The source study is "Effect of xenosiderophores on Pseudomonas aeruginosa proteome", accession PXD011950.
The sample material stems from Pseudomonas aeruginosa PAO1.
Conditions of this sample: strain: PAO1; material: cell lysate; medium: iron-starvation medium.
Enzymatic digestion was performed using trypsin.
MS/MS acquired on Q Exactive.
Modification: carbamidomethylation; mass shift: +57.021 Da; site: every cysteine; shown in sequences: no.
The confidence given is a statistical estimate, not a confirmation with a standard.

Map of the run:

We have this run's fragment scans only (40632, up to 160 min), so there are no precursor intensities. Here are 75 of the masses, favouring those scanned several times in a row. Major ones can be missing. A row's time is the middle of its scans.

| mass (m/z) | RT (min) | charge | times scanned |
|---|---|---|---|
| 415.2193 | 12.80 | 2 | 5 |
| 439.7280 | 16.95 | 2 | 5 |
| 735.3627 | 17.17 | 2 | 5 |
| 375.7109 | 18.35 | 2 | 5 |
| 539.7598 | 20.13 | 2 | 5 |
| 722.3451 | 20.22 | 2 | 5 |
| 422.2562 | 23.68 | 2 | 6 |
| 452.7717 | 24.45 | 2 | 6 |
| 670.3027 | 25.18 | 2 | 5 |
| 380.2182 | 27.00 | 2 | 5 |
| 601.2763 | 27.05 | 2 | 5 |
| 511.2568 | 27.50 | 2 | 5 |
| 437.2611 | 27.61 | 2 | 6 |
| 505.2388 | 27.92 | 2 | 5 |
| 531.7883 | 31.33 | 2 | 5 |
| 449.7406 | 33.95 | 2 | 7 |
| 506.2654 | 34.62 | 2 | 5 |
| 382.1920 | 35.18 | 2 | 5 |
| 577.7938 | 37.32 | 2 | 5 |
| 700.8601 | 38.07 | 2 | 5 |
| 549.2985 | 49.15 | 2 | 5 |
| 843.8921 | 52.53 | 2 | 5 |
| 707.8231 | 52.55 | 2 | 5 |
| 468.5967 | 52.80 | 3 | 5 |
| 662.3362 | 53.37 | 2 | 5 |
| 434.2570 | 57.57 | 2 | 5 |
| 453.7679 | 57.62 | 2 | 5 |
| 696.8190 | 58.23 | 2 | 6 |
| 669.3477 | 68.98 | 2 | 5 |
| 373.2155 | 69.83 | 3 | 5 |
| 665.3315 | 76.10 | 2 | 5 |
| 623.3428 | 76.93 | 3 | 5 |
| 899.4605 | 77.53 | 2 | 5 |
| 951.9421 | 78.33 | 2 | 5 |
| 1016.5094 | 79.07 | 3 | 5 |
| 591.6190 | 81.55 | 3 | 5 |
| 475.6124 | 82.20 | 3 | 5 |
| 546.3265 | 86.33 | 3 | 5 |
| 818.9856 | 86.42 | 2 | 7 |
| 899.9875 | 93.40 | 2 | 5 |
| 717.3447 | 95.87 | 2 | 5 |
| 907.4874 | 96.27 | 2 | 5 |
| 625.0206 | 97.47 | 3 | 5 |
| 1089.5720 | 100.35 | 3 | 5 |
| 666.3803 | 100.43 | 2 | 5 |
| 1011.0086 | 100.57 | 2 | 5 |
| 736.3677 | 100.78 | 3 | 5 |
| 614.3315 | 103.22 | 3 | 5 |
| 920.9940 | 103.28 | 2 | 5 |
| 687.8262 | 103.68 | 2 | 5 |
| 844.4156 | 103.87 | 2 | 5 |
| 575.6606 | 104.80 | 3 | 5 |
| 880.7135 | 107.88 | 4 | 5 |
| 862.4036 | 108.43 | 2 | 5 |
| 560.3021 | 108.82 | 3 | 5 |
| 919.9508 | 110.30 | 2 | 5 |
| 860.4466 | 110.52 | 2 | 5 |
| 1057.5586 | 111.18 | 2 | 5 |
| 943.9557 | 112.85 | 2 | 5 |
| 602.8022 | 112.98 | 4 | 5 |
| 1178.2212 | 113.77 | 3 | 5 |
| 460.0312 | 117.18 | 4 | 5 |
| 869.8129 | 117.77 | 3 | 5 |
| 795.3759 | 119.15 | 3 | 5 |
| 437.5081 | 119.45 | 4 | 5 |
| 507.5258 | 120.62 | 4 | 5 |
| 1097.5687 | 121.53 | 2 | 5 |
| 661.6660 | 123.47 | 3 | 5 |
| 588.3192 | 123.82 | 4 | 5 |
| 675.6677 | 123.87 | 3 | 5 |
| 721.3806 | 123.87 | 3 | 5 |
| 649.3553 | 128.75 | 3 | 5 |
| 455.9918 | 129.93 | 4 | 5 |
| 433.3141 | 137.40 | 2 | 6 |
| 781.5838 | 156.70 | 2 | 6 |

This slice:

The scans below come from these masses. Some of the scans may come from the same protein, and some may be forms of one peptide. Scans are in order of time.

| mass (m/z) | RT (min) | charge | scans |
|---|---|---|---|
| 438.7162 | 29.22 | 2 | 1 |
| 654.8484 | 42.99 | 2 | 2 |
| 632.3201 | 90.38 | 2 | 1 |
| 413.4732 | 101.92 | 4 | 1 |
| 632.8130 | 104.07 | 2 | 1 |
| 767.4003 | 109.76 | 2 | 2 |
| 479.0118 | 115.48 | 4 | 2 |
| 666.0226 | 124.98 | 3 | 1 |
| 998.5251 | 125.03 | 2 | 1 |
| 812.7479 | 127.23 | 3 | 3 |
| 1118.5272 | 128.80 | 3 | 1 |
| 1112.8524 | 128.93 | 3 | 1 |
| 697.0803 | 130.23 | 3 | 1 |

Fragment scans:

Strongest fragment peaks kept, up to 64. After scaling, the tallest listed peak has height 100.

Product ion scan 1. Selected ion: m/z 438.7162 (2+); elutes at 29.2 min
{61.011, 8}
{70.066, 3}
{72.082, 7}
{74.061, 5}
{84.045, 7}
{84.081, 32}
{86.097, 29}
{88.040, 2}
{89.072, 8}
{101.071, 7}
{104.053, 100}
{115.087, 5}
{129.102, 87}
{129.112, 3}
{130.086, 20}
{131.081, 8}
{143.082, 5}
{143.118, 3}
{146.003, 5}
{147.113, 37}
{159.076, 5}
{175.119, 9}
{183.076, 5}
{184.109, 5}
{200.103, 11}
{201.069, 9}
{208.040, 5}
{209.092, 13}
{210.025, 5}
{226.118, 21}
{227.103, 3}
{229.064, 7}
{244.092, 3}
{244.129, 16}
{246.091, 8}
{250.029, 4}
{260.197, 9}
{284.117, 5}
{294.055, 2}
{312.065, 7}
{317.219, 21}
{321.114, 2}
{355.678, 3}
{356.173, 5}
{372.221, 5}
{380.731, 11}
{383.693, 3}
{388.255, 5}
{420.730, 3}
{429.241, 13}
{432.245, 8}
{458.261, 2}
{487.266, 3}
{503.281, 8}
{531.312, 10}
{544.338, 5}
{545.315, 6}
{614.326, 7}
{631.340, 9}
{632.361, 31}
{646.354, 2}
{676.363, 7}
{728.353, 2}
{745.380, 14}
Fragment ions: 147.113 (y1), 260.197 (y2), 388.255 (y3), 503.281 (y4), 631.340 (y5), 745.380 (y6), 246.091 (b2), 129.102 (y1-H2O), 130.086 (y1-NH3), 728.353 (y6-NH3), 229.064 (b2-NH3), 84.045 (Q-NH3 immonium), 84.081 (K-NH3 immonium), 86.097 (L/I immonium), 88.040 (D immonium), 101.071 (Q immonium), 104.053 (M immonium)
Possible sequences:
* MNQDQLK - almost certain
Source protein: Ribose-5-phosphate isomerase A (rpiA, Q9I6G1)

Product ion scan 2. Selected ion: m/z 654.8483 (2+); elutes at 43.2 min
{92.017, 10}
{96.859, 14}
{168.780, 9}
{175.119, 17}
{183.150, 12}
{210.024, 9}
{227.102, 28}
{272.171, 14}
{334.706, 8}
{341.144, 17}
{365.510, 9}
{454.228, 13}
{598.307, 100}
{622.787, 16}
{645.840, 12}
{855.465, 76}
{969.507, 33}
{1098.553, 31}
Fragment ions: 175.119 (y1), 272.171 (y2), 855.465 (y8), 969.507 (y9), 1098.553 (y10), 598.307 (y11^2), 454.228 (b4), 183.150 (a2), 645.840 (p-H2O^2), 227.102 (internal PE), 341.144 (internal PEN)
Possible sequences:
* LPENPTGEAKPR - almost certain
Source protein: 2-heptyl-4(1H)-quinolone synthase subunit PqsC (pqsC, Q9I4X1)

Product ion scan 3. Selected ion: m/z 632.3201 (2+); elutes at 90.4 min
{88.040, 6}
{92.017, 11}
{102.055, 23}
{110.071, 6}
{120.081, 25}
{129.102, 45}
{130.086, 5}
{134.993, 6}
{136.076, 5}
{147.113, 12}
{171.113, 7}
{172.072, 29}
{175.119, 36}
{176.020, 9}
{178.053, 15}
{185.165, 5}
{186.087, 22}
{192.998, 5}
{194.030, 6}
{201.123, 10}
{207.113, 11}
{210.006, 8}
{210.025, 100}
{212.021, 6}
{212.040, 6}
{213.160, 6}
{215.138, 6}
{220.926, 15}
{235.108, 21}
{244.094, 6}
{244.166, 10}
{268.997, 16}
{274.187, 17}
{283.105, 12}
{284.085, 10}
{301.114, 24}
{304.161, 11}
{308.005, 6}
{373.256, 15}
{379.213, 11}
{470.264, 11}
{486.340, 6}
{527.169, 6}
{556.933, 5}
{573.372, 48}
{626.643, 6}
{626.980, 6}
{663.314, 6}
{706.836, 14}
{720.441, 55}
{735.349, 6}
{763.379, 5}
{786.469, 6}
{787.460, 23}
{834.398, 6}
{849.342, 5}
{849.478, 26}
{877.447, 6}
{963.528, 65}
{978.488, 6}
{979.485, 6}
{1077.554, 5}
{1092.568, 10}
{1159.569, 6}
Fragment ions: 175.119 (y1), 274.187 (y2), 373.256 (y3), 486.340 (y4), 573.372 (y5), 720.441 (y6), 849.478 (y7), 963.528 (y8), 1092.568 (y9), 172.072 (b2), 301.114 (b3), 283.105 (b3-H2O), 284.085 (b3-NH3), 527.169 (b5-NH3), 185.165 (internal LV-CO), 201.123 (internal SL), 207.113 (internal FS-CO), 213.160 (internal LV), 235.108 (internal FS), 244.094 (internal EN), 102.055 (E immonium), 120.081 (F immonium)
Possible sequences:
* NGENEFSLVVR - almost certain
Source protein: 2-heptyl-4(1H)-quinolone synthase subunit PqsC (pqsC, Q9I4X1)
Probably co-isolated: ANVTTLMLDER (2+), giving 186.087 (b2), 304.161 (y2), 663.314 (y5), 877.447 (y7), 978.488 (y8), 1077.554 (y9)

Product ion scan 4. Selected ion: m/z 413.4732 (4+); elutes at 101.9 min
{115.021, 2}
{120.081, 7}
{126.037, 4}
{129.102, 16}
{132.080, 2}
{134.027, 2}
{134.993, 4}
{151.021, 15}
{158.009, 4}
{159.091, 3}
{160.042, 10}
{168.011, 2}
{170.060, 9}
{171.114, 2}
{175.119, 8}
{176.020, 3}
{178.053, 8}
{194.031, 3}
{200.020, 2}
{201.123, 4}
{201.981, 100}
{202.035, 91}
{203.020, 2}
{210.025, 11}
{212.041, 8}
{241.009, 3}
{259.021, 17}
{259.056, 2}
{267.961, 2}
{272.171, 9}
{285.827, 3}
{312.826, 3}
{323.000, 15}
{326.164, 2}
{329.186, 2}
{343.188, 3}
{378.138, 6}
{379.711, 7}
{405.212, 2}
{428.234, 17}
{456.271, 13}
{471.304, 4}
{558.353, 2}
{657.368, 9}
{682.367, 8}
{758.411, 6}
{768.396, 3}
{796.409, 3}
Against scan 2, the neutral mass is about 342.18 Da heavier. The peaks in common include that scan's y1 and y2. Shifted by that mass: that scan's b4 to 796.409 (b6 here).
Fragment ions: 175.119 (y1), 272.171 (y2), 471.304 (y4), 657.368 (y6), 329.186 (y6^2), 758.411 (y7), 379.711 (y7^2), 428.234 (y8^2), 285.827 (y8^3), 343.188 (b2), 456.271 (b3), 682.367 (b5), 796.409 (b6), 326.164 (b2-NH3), 159.091 (W immonium)
Possible sequences:
* WRLPENPTGEAKPR - almost certain
Source protein: 2-heptyl-4(1H)-quinolone synthase subunit PqsC (pqsC, Q9I4X1)

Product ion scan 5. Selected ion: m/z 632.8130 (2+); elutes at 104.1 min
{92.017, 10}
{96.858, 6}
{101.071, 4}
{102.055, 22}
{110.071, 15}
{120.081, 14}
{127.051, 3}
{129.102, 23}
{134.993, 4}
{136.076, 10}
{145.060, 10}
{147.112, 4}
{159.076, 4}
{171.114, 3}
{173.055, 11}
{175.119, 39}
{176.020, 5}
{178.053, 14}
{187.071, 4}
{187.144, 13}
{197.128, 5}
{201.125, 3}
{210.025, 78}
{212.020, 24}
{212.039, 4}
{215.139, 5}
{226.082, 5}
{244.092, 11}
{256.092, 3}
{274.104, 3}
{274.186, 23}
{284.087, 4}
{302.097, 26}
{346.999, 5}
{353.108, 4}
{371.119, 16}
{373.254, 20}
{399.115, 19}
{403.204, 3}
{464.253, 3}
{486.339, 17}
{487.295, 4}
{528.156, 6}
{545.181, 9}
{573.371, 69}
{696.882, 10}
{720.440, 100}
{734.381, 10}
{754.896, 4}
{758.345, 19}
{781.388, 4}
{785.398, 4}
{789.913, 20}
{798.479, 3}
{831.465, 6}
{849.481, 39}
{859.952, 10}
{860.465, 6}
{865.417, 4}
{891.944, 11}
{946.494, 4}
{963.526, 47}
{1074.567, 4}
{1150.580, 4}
Against scan 3, the neutral mass is about 0.99 Da heavier. The peaks in common include that scan's y1, y2, y3, y4, y5, y6, y7 and y8. Shifted by that mass: scan 3's b2 to 173.055, b3 to 302.097.
Fragment ions: 175.119 (y1), 274.186 (y2), 373.254 (y3), 486.339 (y4), 573.371 (y5), 720.440 (y6), 849.481 (y7), 963.526 (y8), 173.055 (b2), 302.097 (b3), 545.181 (b5), 831.465 (y7-H2O), 946.494 (y8-NH3), 284.087 (b3-H2O), 399.115 (b4-NH3), 528.156 (b5-NH3), 145.060 (a2), 274.104 (a3), 159.076 (internal GE-CO), 187.071 (internal GE), 201.125 (internal SL), 226.082 (internal EN-H2O), 244.092 (internal EN), 102.055 (E immonium), 120.081 (F immonium)
Possible sequences:
* N[+0.9840]GENEFSLVVR - highly likely
Source protein: 2-heptyl-4(1H)-quinolone synthase subunit PqsC (pqsC, Q9I4X1)

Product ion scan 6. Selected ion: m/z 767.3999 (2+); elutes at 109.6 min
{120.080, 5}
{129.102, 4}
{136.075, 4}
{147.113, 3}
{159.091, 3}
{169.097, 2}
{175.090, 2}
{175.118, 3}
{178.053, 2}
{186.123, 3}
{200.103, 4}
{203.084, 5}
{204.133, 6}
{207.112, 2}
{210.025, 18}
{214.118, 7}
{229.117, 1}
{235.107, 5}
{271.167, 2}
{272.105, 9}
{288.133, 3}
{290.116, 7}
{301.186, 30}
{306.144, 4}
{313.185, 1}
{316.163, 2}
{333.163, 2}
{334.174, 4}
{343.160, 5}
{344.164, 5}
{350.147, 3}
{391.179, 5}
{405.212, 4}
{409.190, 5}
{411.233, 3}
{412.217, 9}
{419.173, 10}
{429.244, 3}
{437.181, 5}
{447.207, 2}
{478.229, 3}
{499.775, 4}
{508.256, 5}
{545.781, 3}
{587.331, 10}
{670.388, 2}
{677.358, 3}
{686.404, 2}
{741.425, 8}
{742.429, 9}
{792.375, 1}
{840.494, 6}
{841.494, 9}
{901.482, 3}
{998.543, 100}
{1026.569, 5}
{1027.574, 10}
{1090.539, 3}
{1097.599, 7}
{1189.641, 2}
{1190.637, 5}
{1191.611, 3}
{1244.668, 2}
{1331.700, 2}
Fragment ions: 175.118 (y1), 587.331 (y5), 686.404 (y6), 901.482 (y8), 998.543 (y9), 499.775 (y9^2), 1097.599 (y10), 1244.668 (y11), 1331.700 (y12), 203.084 (b2), 290.116 (b3), 437.181 (b4), 272.105 (b3-H2O), 419.173 (b4-H2O), 175.090 (a2), 409.190 (a4), 186.123 (internal NV-CO), 207.112 (internal SF-CO), 214.118 (internal NV), 235.107 (internal SF), 288.133 (internal ASF-H2O), 306.144 (internal ASF), 316.163 (internal SFV-H2O), 334.174 (internal SFV), 405.212 (internal ASFV), 412.217 (internal VPTN), 120.080 (F immonium)
Possible sequences:
* MASFVPTNVPIAMR - almost certain
Source protein: 2-heptyl-4(1H)-quinolone synthase subunit PqsC (pqsC, Q9I4X1)

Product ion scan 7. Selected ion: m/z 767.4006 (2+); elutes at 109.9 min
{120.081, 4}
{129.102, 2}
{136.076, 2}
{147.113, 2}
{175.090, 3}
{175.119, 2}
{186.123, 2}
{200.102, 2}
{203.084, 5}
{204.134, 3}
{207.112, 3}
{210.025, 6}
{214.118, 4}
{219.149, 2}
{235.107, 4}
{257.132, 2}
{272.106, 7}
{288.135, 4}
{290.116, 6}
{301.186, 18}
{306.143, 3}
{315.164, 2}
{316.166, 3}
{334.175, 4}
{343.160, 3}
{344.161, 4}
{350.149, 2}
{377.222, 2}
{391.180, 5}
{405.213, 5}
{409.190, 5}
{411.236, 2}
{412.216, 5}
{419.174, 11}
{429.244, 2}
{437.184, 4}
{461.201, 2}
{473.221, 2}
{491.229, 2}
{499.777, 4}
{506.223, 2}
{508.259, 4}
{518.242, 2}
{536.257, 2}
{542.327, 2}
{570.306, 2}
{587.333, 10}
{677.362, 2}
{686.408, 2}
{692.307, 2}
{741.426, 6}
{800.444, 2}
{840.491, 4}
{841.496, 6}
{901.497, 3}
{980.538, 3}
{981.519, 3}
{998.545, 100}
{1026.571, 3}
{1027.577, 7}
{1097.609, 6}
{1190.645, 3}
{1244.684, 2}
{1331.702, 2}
Same precursor as scan 6 and at about the same time. Recurring here: scan 6's y5, y6, y8, y9, y9^2, y10, y11 and y12.
Fragment ions: 175.119 (y1), 587.333 (y5), 686.408 (y6), 800.444 (y7), 901.497 (y8), 998.545 (y9), 499.777 (y9^2), 1097.609 (y10), 1244.684 (y11), 1331.702 (y12), 203.084 (b2), 290.116 (b3), 437.184 (b4), 536.257 (b5), 570.306 (y5-NH3), 980.538 (y9-H2O), 981.519 (y9-NH3), 272.106 (b3-H2O), 419.174 (b4-H2O), 518.242 (b5-H2O), 175.090 (a2), 409.190 (a4), 508.259 (a5), 207.112 (internal SF-CO), 235.107 (internal SF), 288.135 (internal ASF-H2O), 306.143 (internal ASF), 315.164 (internal TNV), 316.166 (internal IAM), 334.175 (internal SFV), 405.213 (internal ASFV), 412.216 (internal VPTN), 120.081 (F immonium)
Possible sequences:
* MASFVPTNVPIAMR - almost certain
Source protein: 2-heptyl-4(1H)-quinolone synthase subunit PqsC (pqsC, Q9I4X1)
Probably co-isolated: GGVEYWVAQIQPGK (2+), giving 147.113 (y1), 204.134 (y2), 214.118 (b3), 301.186 (y3), 343.160 (b4), 429.244 (y4), 506.223 (b5), 542.327 (y5), 692.307 (b6), 741.426 (y7), 840.491 (y8), 1026.571 (y9)

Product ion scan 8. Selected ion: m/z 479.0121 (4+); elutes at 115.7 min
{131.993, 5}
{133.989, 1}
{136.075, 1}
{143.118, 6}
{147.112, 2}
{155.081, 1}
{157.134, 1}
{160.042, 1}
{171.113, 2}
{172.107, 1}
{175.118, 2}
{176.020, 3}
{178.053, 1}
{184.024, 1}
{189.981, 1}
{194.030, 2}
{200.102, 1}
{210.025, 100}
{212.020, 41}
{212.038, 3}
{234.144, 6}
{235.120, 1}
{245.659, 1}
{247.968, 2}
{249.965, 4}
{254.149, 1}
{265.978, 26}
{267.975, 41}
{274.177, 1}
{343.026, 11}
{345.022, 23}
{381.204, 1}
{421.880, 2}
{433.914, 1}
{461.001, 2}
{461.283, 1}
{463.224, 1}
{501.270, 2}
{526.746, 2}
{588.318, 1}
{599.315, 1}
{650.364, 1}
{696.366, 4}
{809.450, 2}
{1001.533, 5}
Fragment ions: 147.112 (y1), 234.144 (y2), 599.315 (y5), 696.366 (y6), 809.450 (y7), 200.102 (b2), 172.107 (a2)
Possible sequences:
* QAVAQAAVDHILPHLDSK - highly likely
Source protein: Ribose-5-phosphate isomerase A (rpiA, Q9I6G1)

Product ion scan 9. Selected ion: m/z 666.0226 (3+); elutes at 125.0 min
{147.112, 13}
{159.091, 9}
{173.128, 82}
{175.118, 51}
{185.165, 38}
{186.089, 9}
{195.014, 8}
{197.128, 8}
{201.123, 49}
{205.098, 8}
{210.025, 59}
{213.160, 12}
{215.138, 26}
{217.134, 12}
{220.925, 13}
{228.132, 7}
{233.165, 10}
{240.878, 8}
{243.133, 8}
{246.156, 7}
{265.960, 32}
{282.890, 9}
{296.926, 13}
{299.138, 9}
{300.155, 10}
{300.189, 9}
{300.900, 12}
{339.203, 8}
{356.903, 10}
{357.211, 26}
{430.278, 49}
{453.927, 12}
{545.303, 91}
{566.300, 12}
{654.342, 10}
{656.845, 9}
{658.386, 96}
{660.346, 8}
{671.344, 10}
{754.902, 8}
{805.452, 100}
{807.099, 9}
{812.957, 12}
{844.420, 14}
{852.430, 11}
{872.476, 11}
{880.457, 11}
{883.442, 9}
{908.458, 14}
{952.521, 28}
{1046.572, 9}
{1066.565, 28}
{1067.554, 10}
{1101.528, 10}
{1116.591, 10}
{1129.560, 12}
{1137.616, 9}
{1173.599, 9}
Fragment ions: 175.118 (y1), 246.156 (y2), 430.278 (y4), 545.303 (y5), 658.386 (y6), 805.452 (y7), 952.521 (y8), 1066.565 (y9), 1137.616 (y10), 201.123 (b2), 300.189 (b3), 357.211 (b4), 654.342 (y12-H2O^2), 339.203 (b4-H2O), 1173.599 (b13-H2O), 173.128 (a2), 660.346 (p-NH3^3), 185.165 (internal IV-CO), 213.160 (internal IV), 300.155 (internal IDA)
Possible sequences:
* SIVGVGTGSTANFFIDALAR - almost certain
Source protein: Ribose-5-phosphate isomerase A (rpiA, Q9I6G1)

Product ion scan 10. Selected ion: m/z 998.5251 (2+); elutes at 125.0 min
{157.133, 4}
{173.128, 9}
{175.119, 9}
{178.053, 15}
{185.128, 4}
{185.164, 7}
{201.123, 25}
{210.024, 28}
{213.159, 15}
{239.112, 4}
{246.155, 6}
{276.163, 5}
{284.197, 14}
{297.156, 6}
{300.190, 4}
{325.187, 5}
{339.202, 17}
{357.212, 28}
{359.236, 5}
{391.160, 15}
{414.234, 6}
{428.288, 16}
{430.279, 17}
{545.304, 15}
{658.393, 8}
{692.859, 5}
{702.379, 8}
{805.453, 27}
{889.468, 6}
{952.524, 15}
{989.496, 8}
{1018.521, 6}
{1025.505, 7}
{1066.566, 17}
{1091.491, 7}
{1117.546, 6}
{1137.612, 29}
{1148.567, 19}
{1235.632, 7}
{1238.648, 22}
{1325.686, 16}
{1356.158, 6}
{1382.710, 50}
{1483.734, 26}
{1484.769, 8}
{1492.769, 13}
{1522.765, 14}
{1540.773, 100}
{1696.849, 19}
The same neutral mass as scan 9, at another charge and at about the same time. Shared peaks include scan 9's y2, y4, y5, y6, y7, y8, y9 and y10.
Fragment ions: 175.119 (y1), 246.155 (y2), 359.236 (y3), 430.279 (y4), 545.304 (y5), 658.393 (y6), 805.453 (y7), 952.524 (y8), 1066.566 (y9), 1137.612 (y10), 1238.648 (y11), 1325.686 (y12), 1382.710 (y13), 1483.734 (y14), 1540.773 (y15), 1696.849 (y17), 201.123 (b2), 300.190 (b3), 357.212 (b4), 1522.765 (y15-H2O), 889.468 (y18-H2O^2), 339.202 (b4-H2O), 173.128 (a2), 157.133 (internal AL-CO), 185.128 (internal AL), 185.164 (internal IV-CO), 213.159 (internal IV)
Possible sequences:
* SIVGVGTGSTANFFIDALAR - almost certain
Source protein: Ribose-5-phosphate isomerase A (rpiA, Q9I6G1)

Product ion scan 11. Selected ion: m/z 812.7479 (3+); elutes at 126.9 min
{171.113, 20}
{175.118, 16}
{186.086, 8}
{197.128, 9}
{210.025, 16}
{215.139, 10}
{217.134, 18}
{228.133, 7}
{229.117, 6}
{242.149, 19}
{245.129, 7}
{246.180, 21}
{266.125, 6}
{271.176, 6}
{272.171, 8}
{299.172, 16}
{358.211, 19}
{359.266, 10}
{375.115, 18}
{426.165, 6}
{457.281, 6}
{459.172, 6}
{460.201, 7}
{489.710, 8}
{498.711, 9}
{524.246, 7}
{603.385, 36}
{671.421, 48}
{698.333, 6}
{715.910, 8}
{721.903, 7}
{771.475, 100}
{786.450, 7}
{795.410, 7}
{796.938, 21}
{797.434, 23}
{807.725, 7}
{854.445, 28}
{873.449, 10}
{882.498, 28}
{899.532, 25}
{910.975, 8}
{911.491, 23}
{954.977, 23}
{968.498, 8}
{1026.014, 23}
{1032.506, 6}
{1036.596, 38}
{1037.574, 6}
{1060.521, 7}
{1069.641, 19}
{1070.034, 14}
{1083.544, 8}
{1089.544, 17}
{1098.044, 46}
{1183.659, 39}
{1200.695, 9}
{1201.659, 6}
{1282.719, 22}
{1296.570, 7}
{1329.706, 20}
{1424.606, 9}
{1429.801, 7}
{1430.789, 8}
Fragment ions: 246.180 (y2), 359.266 (y3), 603.385 (y5), 771.475 (y7), 899.532 (y8), 1036.596 (y9), 1183.659 (y10), 1282.719 (y11), 1429.801 (y12), 796.938 (y13^2), 854.445 (y14^2), 910.975 (y15^2), 968.498 (y16^2), 1026.014 (y17^2), 1098.044 (y19^2), 242.149 (b3), 299.172 (b4), 882.498 (y8-NH3), 1060.521 (y18-H2O^2), 1089.544 (y19-NH3^2), 271.176 (a4), 171.113 (internal GL), 217.134 (internal PF-CO), 228.133 (internal GLG), 229.117 (internal DI), 245.129 (internal PF), 266.125 (internal HQ), 358.211 (internal PFL), 375.115 (internal GSDD), 426.165 (internal DYF), 457.281 (internal PFLV), 459.172 (internal DDID), 797.434 (y13^2 iso1)
Possible sequences:
* AGLGSDDIDYFVFHQPAPFLVK - almost certain
Source protein: 2-heptyl-4(1H)-quinolone synthase subunit PqsC (pqsC, Q9I4X1)

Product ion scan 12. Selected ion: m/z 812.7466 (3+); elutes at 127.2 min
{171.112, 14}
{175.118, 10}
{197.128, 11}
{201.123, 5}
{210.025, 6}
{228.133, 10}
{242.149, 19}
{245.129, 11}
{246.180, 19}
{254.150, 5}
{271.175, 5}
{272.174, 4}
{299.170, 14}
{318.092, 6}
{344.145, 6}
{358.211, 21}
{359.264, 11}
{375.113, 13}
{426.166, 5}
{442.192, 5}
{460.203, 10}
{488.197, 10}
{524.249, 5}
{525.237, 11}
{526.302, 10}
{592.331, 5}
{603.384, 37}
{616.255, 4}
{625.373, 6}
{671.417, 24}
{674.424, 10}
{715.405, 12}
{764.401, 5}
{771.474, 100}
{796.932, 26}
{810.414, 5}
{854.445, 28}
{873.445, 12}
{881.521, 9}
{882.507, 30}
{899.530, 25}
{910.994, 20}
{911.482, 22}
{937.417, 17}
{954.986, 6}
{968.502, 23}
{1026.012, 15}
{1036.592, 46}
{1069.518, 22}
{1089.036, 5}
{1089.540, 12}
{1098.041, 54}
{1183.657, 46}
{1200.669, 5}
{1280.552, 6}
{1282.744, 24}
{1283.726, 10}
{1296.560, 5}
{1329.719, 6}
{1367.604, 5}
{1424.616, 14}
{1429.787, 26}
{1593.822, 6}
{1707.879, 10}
Same precursor as scan 11 and at about the same time. Shared peaks include scan 11's y10, y12, y13^2, y14^2, y15^2, y16^2, y17^2 and y19^2.
Fragment ions: 246.180 (y2), 359.264 (y3), 603.384 (y5), 674.424 (y6), 771.474 (y7), 899.530 (y8), 1036.592 (y9), 1183.657 (y10), 592.331 (y10^2), 1429.787 (y12), 715.405 (y12^2), 796.932 (y13^2), 1707.879 (y14), 854.445 (y14^2), 910.994 (y15^2), 968.502 (y16^2), 1026.012 (y17^2), 1069.518 (y18^2), 1098.041 (y19^2), 242.149 (b3), 299.170 (b4), 616.255 (b7), 882.507 (y8-NH3), 1089.036 (y19-H2O^2), 271.175 (a4), 171.112 (internal GL), 228.133 (internal GLG), 245.129 (internal PF), 318.092 (internal SDD), 344.145 (internal DDI), 358.211 (internal PFL), 375.113 (internal GSDD), 426.166 (internal DYF), 526.302 (internal PAPFL), 625.373 (internal PAPFLV), 1089.540 (y19-H2O^2 iso1)
Possible sequences:
* AGLGSDDIDYFVFHQPAPFLVK - almost certain
Source protein: 2-heptyl-4(1H)-quinolone synthase subunit PqsC (pqsC, Q9I4X1)

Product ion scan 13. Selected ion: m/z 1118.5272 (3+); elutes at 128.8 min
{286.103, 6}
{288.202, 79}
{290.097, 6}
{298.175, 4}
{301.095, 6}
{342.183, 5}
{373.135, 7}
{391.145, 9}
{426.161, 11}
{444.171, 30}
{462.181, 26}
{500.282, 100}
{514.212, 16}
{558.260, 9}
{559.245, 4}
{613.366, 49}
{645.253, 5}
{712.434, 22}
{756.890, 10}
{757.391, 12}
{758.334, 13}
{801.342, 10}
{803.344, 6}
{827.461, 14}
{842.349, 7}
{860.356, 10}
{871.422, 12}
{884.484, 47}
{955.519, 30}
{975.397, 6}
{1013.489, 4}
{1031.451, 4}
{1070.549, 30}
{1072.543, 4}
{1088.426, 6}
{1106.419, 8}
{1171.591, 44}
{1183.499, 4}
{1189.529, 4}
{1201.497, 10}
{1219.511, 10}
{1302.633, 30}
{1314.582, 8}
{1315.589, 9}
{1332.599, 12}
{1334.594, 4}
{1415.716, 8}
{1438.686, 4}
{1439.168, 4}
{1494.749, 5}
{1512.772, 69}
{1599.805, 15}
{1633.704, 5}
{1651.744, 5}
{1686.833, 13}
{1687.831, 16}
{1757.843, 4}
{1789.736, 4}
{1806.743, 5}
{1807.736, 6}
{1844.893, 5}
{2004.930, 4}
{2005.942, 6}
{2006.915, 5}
Fragment ions: 288.202 (y2), 500.282 (y4), 613.366 (y5), 712.434 (y6), 827.461 (y7), 884.484 (y8), 955.519 (y9), 1070.549 (y10), 1171.591 (y11), 1302.633 (y12), 1415.716 (y13), 1512.772 (y14), 756.890 (y14^2), 1599.805 (y15), 1686.833 (y16), 1844.893 (y18), 2004.930 (y19), 290.097 (b3), 391.145 (b4), 462.181 (b5), 860.356 (b9), 975.397 (b10), 1494.749 (y14-H2O), 373.135 (b4-H2O), 444.171 (b5-H2O), 842.349 (b9-H2O), 298.175 (internal SPI), 342.183 (internal PIM), 514.212 (internal PDSVD), 558.260 (internal PIMTD), 757.391 (y14^2 iso1), 1687.831 (y16 iso1), 2005.942 (y19 iso1)
Possible sequences:
* SSDTAPDSVDM[+15.9949]LICSASSPIMTDAGDVLPDLR picked at isotope +1 - highly likely
Source protein: 2-heptyl-4(1H)-quinolone synthase subunit PqsC (pqsC, Q9I4X1)

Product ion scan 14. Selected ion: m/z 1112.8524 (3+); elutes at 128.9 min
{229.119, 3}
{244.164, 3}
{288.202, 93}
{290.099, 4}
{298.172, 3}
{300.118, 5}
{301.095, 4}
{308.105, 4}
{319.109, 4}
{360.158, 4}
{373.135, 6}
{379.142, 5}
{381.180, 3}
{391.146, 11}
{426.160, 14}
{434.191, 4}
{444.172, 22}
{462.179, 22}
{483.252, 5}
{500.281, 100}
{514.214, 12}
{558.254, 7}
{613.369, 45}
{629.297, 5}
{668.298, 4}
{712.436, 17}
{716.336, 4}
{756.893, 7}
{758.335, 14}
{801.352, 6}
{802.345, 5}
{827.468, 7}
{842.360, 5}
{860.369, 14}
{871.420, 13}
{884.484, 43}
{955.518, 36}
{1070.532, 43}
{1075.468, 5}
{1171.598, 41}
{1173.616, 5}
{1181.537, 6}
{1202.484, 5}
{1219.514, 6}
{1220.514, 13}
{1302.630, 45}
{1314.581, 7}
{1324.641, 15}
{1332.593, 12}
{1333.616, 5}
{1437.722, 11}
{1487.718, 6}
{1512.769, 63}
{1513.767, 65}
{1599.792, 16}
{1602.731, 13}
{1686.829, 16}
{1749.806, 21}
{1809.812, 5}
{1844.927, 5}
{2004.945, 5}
Fragment ions: 288.202 (y2), 500.281 (y4), 613.369 (y5), 712.436 (y6), 827.468 (y7), 884.484 (y8), 955.518 (y9), 1070.532 (y10), 1171.598 (y11), 1302.630 (y12), 1512.769 (y14), 756.893 (y14^2), 1599.792 (y15), 1686.829 (y16), 1844.927 (y18), 2004.945 (y19), 290.099 (b3), 391.146 (b4), 462.179 (b5), 860.369 (b9), 1219.514 (b12), 1332.593 (b13), 483.252 (y4-NH3), 373.135 (b4-H2O), 444.172 (b5-H2O), 842.360 (b9-H2O), 1314.581 (b13-H2O), 434.191 (a5), 229.119 (internal DL), 300.118 (internal PDS), 301.095 (internal CSA-H2O), 319.109 (internal CSA), 360.158 (internal DML), 514.214 (internal PDSVD), 629.297 (internal PIMTDA), 1513.767 (y14 iso1)
Possible sequences:
* SSDTAPDSVDMLICSASSPIMTDAGDVLPDLR - almost certain
Source protein: 2-heptyl-4(1H)-quinolone synthase subunit PqsC (pqsC, Q9I4X1)

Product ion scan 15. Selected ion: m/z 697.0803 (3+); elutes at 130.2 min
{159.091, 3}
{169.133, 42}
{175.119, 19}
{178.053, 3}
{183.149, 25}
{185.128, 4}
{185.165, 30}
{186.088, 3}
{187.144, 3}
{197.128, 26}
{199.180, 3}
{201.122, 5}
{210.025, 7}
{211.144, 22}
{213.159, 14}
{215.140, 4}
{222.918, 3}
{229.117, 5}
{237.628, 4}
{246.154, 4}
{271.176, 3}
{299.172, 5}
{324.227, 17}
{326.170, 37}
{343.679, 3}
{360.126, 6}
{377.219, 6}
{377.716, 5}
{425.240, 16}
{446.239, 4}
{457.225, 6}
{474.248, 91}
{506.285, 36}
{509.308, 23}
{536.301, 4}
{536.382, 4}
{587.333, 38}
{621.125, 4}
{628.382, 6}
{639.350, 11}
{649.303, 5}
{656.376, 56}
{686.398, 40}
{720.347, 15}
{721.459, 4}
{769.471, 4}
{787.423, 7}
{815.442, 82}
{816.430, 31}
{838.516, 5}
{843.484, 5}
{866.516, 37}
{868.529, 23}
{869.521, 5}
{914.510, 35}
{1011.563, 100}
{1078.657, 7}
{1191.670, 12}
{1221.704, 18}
Fragment ions: 175.119 (y1), 246.154 (y2), 474.248 (y4), 237.628 (y4^2), 587.333 (y5), 686.398 (y6), 815.442 (y7), 914.510 (y8), 1011.563 (y9), 506.285 (y9^2), 1221.704 (y11), 213.159 (b2), 536.382 (b5), 721.459 (b7), 868.529 (b8), 1078.657 (b10), 457.225 (y4-NH3), 229.117 (y4-NH3^2), 185.165 (a2), 169.133 (internal VP-CO), 183.149 (internal PI-CO), 186.088 (internal GQ), 197.128 (internal VP), 211.144 (internal PI), 299.172 (internal LGQ), 324.227 (internal PIL), 326.170 (internal PVE), 425.240 (internal PVEV), 446.239 (internal LGQF), 509.308 (internal PILGQ), 656.376 (internal PILGQF)
Possible sequences:
* LVPILGQFPLPVEVIPMAR - almost certain
Source protein: Ribose-5-phosphate isomerase A (rpiA, Q9I6G1)

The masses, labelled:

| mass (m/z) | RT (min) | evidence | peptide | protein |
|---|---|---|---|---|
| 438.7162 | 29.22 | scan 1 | MNQDQLK | rpiA |
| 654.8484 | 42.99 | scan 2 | LPENPTGEAKPR | pqsC |
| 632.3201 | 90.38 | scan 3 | NGENEFSLVVR | pqsC |
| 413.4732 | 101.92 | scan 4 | WRLPENPTGEAKPR | pqsC |
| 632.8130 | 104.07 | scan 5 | N[+0.9840]GENEFSLVVR | pqsC |
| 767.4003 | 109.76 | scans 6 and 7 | MASFVPTNVPIAMR | pqsC |
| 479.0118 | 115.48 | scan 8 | QAVAQAAVDHILPHLDSK | rpiA |
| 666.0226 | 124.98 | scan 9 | SIVGVGTGSTANFFIDALAR | rpiA |
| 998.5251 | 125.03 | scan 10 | SIVGVGTGSTANFFIDALAR | rpiA |
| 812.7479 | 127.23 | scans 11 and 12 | AGLGSDDIDYFVFHQPAPFLVK | pqsC |
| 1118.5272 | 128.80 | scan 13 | SSDTAPDSVDM[+15.9949]LICSASSPIMTDAGDVLPDLR picked at isotope +1 | pqsC |
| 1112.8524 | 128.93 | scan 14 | SSDTAPDSVDMLICSASSPIMTDAGDVLPDLR | pqsC |
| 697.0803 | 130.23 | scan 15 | LVPILGQFPLPVEVIPMAR | rpiA |

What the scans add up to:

- Scans 1, 8, 9, 10 and 15: 4 peptides of Ribose-5-phosphate isomerase A (rpiA, Q9I6G1). These scans cover residues 1-45 and 126-144 of its 223 residues.
- Scans 2, 3, 4, 5, 6, 7, 11, 12, 13 and 14: 6 peptides of 2-heptyl-4(1H)-quinolone synthase subunit PqsC (pqsC, Q9I4X1). These scans cover residues 51-61, 69-100, 211-224, 237-250 and 256-277 of its 348 residues.